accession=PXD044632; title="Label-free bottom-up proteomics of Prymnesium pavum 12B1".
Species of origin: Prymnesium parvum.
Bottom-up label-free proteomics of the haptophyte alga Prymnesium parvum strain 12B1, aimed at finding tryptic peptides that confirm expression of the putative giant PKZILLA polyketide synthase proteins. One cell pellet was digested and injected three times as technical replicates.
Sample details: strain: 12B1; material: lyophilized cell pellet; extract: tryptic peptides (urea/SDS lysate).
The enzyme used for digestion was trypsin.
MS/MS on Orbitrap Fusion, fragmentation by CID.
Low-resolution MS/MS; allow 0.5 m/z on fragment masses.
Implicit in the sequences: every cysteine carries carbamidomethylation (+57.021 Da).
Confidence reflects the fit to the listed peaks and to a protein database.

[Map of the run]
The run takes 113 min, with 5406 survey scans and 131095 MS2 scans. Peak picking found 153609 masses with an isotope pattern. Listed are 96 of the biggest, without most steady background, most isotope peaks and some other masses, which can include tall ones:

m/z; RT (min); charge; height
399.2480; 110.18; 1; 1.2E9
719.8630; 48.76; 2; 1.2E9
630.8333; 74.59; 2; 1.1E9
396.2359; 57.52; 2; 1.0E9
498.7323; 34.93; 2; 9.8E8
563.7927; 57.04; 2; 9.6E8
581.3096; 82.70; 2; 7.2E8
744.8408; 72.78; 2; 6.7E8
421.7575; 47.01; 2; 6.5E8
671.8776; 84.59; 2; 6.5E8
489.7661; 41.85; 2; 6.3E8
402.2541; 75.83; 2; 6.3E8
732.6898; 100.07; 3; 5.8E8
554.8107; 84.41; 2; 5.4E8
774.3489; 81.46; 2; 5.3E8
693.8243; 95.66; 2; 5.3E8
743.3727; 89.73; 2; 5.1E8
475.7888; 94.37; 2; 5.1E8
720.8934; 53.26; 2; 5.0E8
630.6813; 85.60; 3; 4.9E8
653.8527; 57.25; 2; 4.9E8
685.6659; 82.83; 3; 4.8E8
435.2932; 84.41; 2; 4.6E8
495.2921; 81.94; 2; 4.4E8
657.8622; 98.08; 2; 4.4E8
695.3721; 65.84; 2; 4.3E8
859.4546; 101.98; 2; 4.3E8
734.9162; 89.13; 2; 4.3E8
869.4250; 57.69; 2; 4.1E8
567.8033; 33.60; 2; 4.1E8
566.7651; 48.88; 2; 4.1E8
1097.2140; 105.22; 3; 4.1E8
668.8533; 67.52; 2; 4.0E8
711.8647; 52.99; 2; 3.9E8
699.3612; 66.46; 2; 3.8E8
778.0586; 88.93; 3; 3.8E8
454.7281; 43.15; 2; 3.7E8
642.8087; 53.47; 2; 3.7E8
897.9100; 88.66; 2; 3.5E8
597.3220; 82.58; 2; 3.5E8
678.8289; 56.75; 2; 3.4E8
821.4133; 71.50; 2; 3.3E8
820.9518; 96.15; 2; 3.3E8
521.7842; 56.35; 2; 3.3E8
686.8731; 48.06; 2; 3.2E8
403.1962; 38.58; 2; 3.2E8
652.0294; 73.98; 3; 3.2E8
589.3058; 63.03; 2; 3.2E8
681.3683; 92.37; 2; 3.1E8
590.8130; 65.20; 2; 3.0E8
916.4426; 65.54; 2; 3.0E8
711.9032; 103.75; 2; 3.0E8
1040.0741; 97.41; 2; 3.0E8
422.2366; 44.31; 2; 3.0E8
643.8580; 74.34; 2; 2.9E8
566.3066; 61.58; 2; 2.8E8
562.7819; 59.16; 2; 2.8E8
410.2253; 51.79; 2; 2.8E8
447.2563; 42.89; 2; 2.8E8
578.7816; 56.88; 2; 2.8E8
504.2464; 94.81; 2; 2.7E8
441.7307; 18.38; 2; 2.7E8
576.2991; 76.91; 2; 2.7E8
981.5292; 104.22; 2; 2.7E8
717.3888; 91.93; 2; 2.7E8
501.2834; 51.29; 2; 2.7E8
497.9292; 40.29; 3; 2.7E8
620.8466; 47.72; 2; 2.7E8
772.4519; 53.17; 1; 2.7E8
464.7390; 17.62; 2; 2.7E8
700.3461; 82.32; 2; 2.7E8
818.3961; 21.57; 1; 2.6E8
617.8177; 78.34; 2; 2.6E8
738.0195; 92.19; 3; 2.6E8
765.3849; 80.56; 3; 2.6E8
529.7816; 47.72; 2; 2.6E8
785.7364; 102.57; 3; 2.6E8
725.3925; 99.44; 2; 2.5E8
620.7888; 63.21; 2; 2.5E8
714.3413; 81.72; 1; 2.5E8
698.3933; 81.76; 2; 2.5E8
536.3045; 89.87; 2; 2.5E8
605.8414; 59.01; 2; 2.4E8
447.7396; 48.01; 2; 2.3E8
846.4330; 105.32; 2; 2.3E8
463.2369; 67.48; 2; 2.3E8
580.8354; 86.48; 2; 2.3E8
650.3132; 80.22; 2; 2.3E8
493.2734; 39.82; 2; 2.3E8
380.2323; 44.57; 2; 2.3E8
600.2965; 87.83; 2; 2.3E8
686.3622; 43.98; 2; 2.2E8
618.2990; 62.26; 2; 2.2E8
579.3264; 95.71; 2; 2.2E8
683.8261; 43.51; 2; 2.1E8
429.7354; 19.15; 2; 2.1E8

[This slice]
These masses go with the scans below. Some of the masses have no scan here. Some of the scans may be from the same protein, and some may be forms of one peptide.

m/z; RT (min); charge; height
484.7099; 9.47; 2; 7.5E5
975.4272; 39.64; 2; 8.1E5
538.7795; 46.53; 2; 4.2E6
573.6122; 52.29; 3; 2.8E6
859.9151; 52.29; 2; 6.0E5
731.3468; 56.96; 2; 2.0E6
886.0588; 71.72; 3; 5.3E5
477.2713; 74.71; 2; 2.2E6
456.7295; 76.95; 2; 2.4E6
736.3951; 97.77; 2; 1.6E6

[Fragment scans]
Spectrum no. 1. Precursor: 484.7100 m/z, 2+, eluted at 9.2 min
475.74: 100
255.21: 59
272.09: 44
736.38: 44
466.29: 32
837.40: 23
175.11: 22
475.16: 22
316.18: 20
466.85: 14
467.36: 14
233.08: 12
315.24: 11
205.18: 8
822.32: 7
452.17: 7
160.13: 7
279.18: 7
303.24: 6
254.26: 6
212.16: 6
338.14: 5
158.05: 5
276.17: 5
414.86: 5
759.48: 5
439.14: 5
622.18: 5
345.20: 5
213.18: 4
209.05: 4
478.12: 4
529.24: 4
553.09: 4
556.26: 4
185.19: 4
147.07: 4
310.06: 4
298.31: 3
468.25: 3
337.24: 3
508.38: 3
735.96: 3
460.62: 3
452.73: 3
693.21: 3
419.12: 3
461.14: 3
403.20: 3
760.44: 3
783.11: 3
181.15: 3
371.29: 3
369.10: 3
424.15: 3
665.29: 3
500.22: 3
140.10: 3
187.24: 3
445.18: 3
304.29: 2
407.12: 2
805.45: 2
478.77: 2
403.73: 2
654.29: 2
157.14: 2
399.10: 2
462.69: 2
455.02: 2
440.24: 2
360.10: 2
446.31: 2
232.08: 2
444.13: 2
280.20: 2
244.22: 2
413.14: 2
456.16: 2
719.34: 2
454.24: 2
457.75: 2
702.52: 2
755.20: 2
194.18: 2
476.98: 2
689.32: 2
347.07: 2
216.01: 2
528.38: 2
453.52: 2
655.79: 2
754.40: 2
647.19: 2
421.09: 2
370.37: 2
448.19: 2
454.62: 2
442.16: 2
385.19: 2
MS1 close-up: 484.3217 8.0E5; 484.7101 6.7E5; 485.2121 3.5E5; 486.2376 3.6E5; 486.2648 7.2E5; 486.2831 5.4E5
Labelled peaks:
147.07: y(1)
205.18: a(2)
233.08: b(2)
276.17: y(2)
407.12: y(3)
444.13: b(4)-NH3
461.14: b(4)
475.74: prec-H2O++
693.21: b(6)
719.34: y(6)-NH3
736.38: y(6)
822.32: b(7)
837.40: y(7)
Peptide call: MTNNTMEK
Conf.: 99%
Protein: Ion transport domain-containing protein (AB1Y20_002365, A0AB34J8Y3)

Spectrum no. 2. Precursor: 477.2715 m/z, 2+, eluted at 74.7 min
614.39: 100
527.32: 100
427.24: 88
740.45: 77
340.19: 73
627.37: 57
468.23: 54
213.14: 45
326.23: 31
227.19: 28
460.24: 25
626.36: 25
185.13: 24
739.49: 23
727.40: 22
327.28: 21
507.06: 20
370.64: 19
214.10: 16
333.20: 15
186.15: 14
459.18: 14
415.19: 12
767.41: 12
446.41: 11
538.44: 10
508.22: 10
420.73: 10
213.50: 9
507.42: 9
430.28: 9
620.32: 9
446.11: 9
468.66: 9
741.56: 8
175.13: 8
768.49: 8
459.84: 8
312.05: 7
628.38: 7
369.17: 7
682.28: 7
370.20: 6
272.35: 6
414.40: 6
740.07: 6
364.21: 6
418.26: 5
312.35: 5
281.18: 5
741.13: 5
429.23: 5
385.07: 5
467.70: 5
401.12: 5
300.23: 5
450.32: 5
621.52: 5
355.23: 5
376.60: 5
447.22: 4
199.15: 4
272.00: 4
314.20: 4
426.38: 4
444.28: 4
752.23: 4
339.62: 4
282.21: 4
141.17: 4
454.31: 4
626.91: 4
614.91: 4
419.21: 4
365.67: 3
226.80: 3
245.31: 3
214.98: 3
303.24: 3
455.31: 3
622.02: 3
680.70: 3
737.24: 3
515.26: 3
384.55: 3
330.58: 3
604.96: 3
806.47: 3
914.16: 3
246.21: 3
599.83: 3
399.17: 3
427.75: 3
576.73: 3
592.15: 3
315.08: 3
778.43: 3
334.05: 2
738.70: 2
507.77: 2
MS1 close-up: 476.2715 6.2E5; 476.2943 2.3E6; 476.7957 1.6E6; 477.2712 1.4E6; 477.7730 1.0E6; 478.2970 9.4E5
Labelled peaks:
175.13: y(1)
199.15: a(2)
227.19: b(2)
326.23: y(3)-NH3
340.19: b(3)
420.73: y(8)++
427.24: b(4)
430.28: y(4)
468.23: prec-H2O++
527.32: y(5)
614.39: y(6)
727.40: y(7)
Peptide call: (ac)-ALLSPSAPR
Conf.: 99%
Protein: Ion transport domain-containing protein (AB1Y20_002365, A0AB34J8Y3)

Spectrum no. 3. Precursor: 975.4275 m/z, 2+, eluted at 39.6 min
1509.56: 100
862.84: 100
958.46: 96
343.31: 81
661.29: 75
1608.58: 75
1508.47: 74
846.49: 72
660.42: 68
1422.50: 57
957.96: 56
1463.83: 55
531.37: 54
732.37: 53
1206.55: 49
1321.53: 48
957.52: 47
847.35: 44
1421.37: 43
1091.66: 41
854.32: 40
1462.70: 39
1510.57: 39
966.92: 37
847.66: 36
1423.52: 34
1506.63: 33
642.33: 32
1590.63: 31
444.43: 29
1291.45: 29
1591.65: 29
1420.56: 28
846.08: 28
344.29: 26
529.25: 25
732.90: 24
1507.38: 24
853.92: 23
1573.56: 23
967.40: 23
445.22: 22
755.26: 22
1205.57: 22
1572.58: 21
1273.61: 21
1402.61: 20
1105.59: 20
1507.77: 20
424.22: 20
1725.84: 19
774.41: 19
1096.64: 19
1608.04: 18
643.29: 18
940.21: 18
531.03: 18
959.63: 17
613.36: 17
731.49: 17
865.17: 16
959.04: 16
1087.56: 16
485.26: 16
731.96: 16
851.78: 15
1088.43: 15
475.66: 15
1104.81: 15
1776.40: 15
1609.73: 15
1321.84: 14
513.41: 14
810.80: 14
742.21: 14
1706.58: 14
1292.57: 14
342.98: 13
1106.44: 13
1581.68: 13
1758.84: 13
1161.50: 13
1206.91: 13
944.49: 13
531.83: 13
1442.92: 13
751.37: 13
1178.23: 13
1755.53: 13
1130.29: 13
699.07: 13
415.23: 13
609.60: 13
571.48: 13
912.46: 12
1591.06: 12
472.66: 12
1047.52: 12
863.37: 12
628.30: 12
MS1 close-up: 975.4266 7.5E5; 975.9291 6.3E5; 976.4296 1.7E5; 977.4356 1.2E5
Labelled peaks:
343.31: y(3)
444.43: y(4)
529.25: b(5)
531.37: y(5)
613.36: b(6)-NH3
660.42: y(6)
846.49: y(8)
847.35: y(8) iso1
957.52: b(9)-H2O
958.46: b(9)-NH3 or y(9)-NH3
1087.56: b(10)-NH3
1161.50: b(11)
1205.57: y(11)
1273.61: b(12)-NH3
1402.61: b(13)-NH3
1506.63: b(14)
1758.84: b(17)-NH3
Peptide call: LISQSTDDDEGEESTPAR
Conf.: 99%
Protein: Ion transport domain-containing protein (AB1Y20_002365, A0AB34J8Y3)

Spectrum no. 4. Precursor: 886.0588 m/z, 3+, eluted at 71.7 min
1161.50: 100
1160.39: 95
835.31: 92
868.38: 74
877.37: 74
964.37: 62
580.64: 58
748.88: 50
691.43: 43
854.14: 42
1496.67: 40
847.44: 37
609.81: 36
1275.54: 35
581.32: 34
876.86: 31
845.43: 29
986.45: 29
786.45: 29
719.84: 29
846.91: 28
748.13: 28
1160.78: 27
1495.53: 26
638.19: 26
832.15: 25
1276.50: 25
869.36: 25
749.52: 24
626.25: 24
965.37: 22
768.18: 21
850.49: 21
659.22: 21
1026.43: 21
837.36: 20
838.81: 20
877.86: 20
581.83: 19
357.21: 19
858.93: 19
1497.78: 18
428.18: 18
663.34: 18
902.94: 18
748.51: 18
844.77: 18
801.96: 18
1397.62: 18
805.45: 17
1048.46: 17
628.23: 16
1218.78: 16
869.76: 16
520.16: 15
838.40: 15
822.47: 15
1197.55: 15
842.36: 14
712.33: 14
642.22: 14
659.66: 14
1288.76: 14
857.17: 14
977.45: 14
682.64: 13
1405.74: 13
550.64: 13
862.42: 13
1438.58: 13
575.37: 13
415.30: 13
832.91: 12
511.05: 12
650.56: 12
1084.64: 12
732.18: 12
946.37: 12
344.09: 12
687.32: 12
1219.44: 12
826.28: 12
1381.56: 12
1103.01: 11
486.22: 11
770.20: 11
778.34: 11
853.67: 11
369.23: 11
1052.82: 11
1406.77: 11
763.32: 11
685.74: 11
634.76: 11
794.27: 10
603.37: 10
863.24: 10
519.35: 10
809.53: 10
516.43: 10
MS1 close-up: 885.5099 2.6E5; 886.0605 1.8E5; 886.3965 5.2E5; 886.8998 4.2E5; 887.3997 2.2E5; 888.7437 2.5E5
Labelled peaks:
581.32: b(11)++
609.81: b(12)++
663.34: y(5)
691.43: b(13)++
719.84: y(12)++
748.51: y(13)++
748.88: b(14)++
778.34: y(6)
835.31: y(7)
846.91: b(16)++
877.37: b(8)
964.37: y(8)
965.37: y(8) iso1
1048.46: b(10)
1160.39: y(10)
1161.50: b(11)
1275.54: y(11)
1276.50: y(11) iso1
1381.56: b(13)
1438.58: y(12)
1495.53: y(13)
1496.67: b(14)
1497.78: b(14) iso1
Peptide call: AHVVINQDGNLGYDPVEGDDDEER
Conf.: 99%
Protein: Ion transport domain-containing protein (AB1Y20_002365, A0AB34J8Y3)

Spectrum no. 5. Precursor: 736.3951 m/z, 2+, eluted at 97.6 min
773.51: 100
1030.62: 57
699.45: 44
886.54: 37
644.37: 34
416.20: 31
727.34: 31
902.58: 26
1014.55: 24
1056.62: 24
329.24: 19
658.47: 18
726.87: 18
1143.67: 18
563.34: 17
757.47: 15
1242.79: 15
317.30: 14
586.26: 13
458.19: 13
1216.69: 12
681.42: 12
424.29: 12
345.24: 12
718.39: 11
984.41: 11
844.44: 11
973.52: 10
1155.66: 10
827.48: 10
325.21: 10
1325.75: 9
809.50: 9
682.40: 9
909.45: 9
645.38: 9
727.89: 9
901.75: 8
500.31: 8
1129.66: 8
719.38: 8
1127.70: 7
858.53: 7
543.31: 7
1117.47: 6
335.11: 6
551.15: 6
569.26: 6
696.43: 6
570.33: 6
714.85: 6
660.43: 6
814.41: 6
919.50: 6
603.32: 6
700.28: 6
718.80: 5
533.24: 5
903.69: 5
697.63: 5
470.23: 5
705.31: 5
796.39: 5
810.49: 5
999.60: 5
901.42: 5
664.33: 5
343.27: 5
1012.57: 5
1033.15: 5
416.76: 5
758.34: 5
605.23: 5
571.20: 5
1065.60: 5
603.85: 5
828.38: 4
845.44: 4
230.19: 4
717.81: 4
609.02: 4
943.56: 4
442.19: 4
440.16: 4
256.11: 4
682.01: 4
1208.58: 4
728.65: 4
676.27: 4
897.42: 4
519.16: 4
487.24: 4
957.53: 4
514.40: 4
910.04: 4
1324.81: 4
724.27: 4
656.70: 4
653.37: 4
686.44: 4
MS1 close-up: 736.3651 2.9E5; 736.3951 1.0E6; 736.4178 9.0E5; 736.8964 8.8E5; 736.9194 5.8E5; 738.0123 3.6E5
Labelled peaks:
230.19: b(2)
317.30: a(3)
329.24: y(3)
345.24: b(3)
416.20: y(4)
440.16: b(4)-H2O
458.19: b(4)
563.34: y(5)
569.26: b(5)-NH3
586.26: b(5)
658.47: y(6)-H2O
681.42: b(6)-H2O
699.45: b(6)
700.28: b(6) iso1
727.34: prec-H2O++
773.51: y(7)
796.39: b(7)
886.54: y(8)
909.45: b(8)
1014.55: y(9)
1056.62: b(9)
1127.70: y(10)
1143.67: b(10)
1242.79: y(11)
Peptide call: TQDLQLPIFSPGR
Conf.: 99%
Protein: Ion transport domain-containing protein (AB1Y20_002365, A0AB34J8Y3)

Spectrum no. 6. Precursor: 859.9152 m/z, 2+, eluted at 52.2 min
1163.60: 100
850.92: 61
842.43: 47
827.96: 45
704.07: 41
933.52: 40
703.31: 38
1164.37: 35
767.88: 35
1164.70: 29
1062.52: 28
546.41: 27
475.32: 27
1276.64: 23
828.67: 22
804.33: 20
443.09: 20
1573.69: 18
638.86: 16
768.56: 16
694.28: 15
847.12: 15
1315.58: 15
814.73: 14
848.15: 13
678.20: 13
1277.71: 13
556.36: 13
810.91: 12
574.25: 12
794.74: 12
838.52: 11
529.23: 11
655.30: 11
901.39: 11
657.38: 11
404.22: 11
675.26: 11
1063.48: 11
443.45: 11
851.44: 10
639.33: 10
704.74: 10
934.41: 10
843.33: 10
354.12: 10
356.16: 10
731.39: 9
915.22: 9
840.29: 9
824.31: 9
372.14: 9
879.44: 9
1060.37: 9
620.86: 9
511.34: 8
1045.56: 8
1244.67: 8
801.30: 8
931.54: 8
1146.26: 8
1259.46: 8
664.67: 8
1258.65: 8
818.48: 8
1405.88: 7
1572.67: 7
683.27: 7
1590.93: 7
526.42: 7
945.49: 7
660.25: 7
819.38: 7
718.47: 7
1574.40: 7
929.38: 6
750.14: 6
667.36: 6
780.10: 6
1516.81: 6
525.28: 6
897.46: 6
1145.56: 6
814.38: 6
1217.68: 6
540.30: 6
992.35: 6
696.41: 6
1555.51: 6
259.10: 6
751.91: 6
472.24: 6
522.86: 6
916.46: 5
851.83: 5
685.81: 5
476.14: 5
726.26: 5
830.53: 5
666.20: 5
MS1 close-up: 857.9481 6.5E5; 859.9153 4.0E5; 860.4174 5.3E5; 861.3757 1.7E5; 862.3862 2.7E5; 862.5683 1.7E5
Labelled peaks:
259.10: y(2)-NH3
404.22: y(3)
443.09: b(4)
475.32: y(4)
476.14: y(4) iso1
529.23: y(5)-NH3
546.41: y(5)
556.36: b(5)
638.86: y(11)++
639.33: b(6)-H2O
657.38: b(6)
675.26: y(6)
703.31: y(12)++
767.88: y(13)++
804.33: y(7)
850.92: prec-H2O++
897.46: b(8)-H2O
933.52: y(8)
934.41: y(8) iso1
1062.52: y(9)
1063.48: y(9) iso1
1163.60: y(10)
1244.67: b(11)
1258.65: y(11)-H2O
1276.64: y(11)
1277.71: y(11) iso1
1315.58: b(12)
1516.81: y(13)-H2O
1572.67: b(14)
Peptide call: LAEELTEEEEAAKEK
Conf.: 99%
Protein: Ion transport domain-containing protein (AB1Y20_002365, A0AB34J8Y3)

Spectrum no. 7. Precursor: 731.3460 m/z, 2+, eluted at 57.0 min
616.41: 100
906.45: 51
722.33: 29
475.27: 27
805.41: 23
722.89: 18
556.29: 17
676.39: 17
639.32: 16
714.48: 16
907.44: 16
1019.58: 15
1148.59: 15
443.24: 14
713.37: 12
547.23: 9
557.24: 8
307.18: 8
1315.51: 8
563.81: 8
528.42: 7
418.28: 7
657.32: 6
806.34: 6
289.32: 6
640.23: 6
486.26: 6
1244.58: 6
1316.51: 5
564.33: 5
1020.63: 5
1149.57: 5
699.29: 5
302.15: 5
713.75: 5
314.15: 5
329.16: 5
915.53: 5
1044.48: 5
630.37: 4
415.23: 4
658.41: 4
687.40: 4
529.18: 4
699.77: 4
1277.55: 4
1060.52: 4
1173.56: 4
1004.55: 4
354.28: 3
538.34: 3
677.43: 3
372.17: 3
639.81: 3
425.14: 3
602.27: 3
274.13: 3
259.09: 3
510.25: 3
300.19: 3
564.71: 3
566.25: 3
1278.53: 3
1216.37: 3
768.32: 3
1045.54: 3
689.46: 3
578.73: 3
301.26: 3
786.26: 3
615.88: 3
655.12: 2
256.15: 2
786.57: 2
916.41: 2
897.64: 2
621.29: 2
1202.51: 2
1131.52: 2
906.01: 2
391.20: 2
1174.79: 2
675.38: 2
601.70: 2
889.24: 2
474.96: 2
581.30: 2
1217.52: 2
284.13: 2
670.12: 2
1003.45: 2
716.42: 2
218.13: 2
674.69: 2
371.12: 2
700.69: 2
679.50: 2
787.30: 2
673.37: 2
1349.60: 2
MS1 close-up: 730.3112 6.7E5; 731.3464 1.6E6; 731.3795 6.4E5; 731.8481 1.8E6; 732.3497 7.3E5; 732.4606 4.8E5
Relative to scan 6, the neutral mass is about 257.14 Da lighter. Recurring here: scan 6's b(4), b(5), b(6), b(11) and b(12). Moved by the same mass: scan 6's y(4) to 218.13 (y(2) here), y(5) to 289.32 (y(3) here), y(6) to 418.28 (y(4) here), y(7) to 547.23 (y(5) here), y(8) to 676.39 (y(6) here).
Labelled peaks:
218.13: y(2)
289.32: y(3)
314.15: b(3)
415.23: a(4)
418.28: y(4)
443.24: b(4)
510.25: y(9)++
528.42: a(5)
538.34: b(5)-H2O
547.23: y(5)
556.29: b(5)
557.24: b(5) iso1
639.32: y(11)++ or b(6)-H2O
657.32: b(6)
676.39: y(6)
677.43: y(6) iso1
722.33: prec-H2O++
768.32: b(7)-H2O
786.57: b(7)
805.41: y(7)
806.34: y(7) iso1
906.45: y(8)
907.44: y(8) iso1
915.53: b(8)
916.41: b(8) iso1
1019.58: y(9)
1020.63: y(9) iso1
1044.48: b(9)
1045.54: b(9) iso1
1131.52: y(10)-NH3
1148.59: y(10)
1149.57: y(10) iso1
1173.56: b(10)
1244.58: b(11)
1277.55: y(11)
1278.53: y(11) iso1
1315.51: b(12)
1316.51: b(12) iso1
Peptide call: LAEELTEEEEAAK
Conf.: 99%
Protein: Ion transport domain-containing protein (AB1Y20_002365, A0AB34J8Y3)

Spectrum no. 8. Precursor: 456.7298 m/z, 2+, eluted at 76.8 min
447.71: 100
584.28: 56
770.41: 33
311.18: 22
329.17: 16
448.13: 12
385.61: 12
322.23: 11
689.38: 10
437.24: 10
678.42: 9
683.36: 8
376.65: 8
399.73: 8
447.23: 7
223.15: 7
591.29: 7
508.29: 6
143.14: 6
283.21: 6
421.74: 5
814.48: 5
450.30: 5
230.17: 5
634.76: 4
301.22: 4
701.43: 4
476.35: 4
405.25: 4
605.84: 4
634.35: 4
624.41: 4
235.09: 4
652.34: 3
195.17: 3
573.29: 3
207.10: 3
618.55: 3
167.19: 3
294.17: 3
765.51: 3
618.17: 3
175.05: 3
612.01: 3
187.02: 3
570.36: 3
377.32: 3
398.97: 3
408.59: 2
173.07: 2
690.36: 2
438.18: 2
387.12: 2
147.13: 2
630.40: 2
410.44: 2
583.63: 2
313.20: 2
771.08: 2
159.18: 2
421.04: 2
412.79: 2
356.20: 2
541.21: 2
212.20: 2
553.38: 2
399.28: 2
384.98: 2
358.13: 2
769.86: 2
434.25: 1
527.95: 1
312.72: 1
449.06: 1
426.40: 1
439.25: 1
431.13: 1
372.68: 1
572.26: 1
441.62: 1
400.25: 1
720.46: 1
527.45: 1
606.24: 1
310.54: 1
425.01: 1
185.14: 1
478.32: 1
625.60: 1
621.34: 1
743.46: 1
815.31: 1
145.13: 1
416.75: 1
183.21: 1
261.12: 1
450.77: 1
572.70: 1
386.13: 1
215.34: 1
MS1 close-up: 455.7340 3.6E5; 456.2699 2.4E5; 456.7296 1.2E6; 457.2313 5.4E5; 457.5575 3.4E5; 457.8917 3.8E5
Labelled peaks:
143.14: b(2)
175.05: y(1)
230.17: b(3)
301.22: a(4)
311.18: b(4)-H2O
322.23: y(2)
329.17: b(4)
376.65: y(6)-H2O++
385.61: y(6)++
437.24: y(3)
438.18: y(3) iso1
447.71: prec-H2O++
476.35: b(5)
573.29: b(6)-H2O
584.28: y(4)
591.29: b(6)
683.36: y(5)
770.41: y(6)
Peptide call: AASVFDFR
Conf.: 99%
Protein: Ion transport domain-containing protein (AB1Y20_002365, A0AB34J8Y3)

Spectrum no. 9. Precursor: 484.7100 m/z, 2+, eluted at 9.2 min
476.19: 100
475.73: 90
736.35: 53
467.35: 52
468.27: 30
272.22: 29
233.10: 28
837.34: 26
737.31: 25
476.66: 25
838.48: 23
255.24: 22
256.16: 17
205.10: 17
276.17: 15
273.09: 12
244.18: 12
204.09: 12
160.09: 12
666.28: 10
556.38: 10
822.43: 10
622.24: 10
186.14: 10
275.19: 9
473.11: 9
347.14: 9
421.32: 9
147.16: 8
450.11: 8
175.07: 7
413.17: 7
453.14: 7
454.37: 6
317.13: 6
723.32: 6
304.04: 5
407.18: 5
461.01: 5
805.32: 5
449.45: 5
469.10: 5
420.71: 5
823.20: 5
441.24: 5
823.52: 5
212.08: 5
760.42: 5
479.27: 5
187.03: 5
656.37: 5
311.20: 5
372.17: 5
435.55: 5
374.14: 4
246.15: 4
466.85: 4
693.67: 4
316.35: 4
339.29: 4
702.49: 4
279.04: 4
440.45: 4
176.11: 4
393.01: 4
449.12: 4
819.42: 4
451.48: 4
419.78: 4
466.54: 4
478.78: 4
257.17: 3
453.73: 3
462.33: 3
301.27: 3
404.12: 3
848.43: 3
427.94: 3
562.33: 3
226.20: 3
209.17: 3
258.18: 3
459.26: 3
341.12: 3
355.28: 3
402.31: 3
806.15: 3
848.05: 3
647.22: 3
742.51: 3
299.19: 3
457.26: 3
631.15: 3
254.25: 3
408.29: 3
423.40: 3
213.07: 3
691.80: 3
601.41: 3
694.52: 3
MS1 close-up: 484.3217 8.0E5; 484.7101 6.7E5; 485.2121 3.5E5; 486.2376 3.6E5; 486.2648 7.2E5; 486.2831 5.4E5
Same precursor as scan 1 and at about the same time. Shared peaks include scan 1's b(2), b(7), y(1), y(2), y(3), y(6) and y(7).
Labelled peaks:
147.16: y(1)
205.10: a(2)
233.10: b(2)
276.17: y(2)
347.14: b(3)
407.18: y(3)
476.19: prec-H2O++
562.33: b(5)
622.24: y(5)
736.35: y(6)
737.31: y(6) iso1
805.32: b(7)-NH3
806.15: b(7)-NH3 iso1
819.42: y(7)-H2O
822.43: b(7)
837.34: y(7)
Peptide call: MTNNTMEK
Conf.: 99%
Protein: Ion transport domain-containing protein (AB1Y20_002365, A0AB34J8Y3)

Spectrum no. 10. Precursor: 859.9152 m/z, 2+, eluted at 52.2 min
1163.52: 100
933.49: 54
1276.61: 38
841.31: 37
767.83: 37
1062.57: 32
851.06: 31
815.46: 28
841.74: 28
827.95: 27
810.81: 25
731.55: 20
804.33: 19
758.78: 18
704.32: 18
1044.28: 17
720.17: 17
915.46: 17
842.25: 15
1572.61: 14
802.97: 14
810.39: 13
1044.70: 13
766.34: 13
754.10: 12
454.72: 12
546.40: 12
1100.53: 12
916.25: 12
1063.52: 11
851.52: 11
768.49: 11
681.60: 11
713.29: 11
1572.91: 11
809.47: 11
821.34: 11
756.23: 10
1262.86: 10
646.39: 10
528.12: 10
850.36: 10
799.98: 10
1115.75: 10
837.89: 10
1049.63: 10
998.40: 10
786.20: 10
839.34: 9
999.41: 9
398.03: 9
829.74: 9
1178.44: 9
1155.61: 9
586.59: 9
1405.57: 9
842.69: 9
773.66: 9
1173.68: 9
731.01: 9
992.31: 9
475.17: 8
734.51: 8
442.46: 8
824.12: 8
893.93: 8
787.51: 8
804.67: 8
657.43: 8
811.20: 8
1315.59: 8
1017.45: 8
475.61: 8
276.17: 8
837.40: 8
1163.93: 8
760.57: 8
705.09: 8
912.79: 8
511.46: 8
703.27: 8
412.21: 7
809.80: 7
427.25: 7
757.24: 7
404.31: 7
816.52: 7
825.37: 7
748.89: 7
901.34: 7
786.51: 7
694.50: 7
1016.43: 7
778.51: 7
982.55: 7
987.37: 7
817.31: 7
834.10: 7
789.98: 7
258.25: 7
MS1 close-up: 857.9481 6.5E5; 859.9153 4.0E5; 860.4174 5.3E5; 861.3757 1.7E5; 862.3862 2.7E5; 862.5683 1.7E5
The same precursor as scan 6 and at about the same time. The peaks in common include scan 6's y(5), y(7), y(8), y(9), y(10), y(11), y(12)++ and y(13)++.
Labelled peaks:
258.25: y(2)-H2O
276.17: y(2)
404.31: y(3)
475.17: y(4)
546.40: y(5)
694.50: y(12)-H2O++
703.27: y(12)++
767.83: y(13)++
804.33: y(7)
851.06: prec-H2O++
915.46: b(8)
933.49: y(8)
1016.43: a(9)
1062.57: y(9)
1063.52: y(9) iso1
1155.61: b(10)-H2O
1163.52: y(10)
1173.68: b(10)
1276.61: y(11)
1315.59: b(12)
1405.57: y(12)
1572.61: b(14)
Peptide call: LAEELTEEEEAAKEK
Conf.: 99%
Protein: Ion transport domain-containing protein (AB1Y20_002365, A0AB34J8Y3)

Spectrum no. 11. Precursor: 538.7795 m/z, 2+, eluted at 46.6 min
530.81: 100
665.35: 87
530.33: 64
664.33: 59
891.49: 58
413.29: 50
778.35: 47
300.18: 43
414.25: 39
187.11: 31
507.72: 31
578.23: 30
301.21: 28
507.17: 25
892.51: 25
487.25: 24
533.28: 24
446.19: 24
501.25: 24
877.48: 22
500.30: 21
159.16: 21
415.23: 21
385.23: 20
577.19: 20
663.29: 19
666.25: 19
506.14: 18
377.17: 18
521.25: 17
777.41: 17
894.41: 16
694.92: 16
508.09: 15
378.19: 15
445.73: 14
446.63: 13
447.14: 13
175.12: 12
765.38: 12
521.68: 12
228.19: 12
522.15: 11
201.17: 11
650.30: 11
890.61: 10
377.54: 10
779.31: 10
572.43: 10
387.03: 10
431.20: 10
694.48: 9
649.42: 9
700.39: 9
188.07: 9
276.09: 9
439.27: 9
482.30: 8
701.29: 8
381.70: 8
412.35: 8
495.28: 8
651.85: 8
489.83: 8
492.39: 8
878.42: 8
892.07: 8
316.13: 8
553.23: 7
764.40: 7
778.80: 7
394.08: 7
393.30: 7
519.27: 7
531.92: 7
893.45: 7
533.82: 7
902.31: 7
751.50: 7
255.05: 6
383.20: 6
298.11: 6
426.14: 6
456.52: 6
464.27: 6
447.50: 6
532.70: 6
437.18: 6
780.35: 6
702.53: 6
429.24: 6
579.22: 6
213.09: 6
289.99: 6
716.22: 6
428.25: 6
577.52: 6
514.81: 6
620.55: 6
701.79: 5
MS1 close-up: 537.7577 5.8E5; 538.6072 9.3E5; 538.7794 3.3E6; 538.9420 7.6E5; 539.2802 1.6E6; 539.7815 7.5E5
Labelled peaks:
159.16: a(2)
175.12: y(1)
187.11: b(2)
300.18: b(3)
377.17: y(3)
385.23: a(4)
413.29: b(4)
445.73: y(8)++
482.30: b(5)-H2O
495.28: y(9)++
500.30: b(5)
506.14: y(4)
553.23: b(6)-H2O
577.19: y(5)
664.33: y(6)
700.39: b(7)
777.41: y(7)
Peptide call: SVLLSAESDR
Conf.: 99%
Protein: Ion transport domain-containing protein (AB1Y20_002365, A0AB34J8Y3)

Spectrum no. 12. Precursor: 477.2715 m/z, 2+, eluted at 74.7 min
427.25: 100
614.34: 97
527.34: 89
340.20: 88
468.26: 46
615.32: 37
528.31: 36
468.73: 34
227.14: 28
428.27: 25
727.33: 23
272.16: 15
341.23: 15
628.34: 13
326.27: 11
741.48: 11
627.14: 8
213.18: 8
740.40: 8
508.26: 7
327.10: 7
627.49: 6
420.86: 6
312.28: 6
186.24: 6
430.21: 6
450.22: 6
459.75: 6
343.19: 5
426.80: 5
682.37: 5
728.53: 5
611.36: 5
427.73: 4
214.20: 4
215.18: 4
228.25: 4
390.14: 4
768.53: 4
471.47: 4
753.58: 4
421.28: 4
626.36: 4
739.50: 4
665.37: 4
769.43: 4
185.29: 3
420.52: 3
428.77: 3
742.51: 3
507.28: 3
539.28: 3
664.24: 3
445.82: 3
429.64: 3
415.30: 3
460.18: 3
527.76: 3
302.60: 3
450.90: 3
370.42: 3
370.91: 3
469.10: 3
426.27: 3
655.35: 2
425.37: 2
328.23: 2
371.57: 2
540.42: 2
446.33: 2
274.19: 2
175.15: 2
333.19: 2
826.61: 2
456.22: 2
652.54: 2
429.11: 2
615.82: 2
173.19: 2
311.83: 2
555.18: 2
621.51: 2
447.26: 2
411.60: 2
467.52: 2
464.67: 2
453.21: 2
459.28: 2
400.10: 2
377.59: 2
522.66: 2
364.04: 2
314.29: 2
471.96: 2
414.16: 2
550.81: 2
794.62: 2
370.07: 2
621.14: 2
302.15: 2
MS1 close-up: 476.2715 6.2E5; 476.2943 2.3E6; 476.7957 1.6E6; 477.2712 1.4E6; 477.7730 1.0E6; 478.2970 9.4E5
Same precursor as scan 2 and at about the same time. Shared peaks include that scan's b(2), b(3), b(4), y(1), y(4), y(5), y(6) and y(7).
Labelled peaks:
175.15: y(1)
227.14: b(2)
272.16: y(2)
312.28: a(3)
326.27: y(3)-NH3
340.20: b(3)
343.19: y(3)
427.25: b(4)
430.21: y(4)
468.26: prec-H2O++
527.34: y(5)
611.36: b(6)
614.34: y(6)
615.32: y(6) iso1
682.37: b(7)
727.33: y(7)
Peptide call: (ac)-ALLSPSAPR
Conf.: 99%
Protein: Ion transport domain-containing protein (AB1Y20_002365, A0AB34J8Y3)

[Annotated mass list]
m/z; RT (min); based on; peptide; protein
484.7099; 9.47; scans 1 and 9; MTNNTMEK; Ion transport domain-containing protein (A0AB34J8Y3)
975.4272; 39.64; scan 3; LISQSTDDDEGEESTPAR; Ion transport domain-containing protein (A0AB34J8Y3)
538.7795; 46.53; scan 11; SVLLSAESDR; Ion transport domain-containing protein (A0AB34J8Y3)
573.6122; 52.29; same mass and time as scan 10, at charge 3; LAEELTEEEEAAKEK; Ion transport domain-containing protein (A0AB34J8Y3)
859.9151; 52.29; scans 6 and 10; LAEELTEEEEAAKEK; Ion transport domain-containing protein (A0AB34J8Y3)
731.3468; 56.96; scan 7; LAEELTEEEEAAK; Ion transport domain-containing protein (A0AB34J8Y3)
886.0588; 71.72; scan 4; AHVVINQDGNLGYDPVEGDDDEER; Ion transport domain-containing protein (A0AB34J8Y3)
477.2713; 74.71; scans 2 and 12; (ac)-ALLSPSAPR; Ion transport domain-containing protein (A0AB34J8Y3)
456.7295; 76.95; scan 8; AASVFDFR; Ion transport domain-containing protein (A0AB34J8Y3)
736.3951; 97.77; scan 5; TQDLQLPIFSPGR; Ion transport domain-containing protein (A0AB34J8Y3)

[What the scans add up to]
- Scans 1, 2, 3, 4, 5, 6, 7, 8, 9, 10, 11 and 12: 9 peptides of Ion transport domain-containing protein (AB1Y20_002365, A0AB34J8Y3). These scans cover residues 2-10, 48-60, 86-103, 177-210, 366-380, 405-412 and 461-468 of its 1389 residues.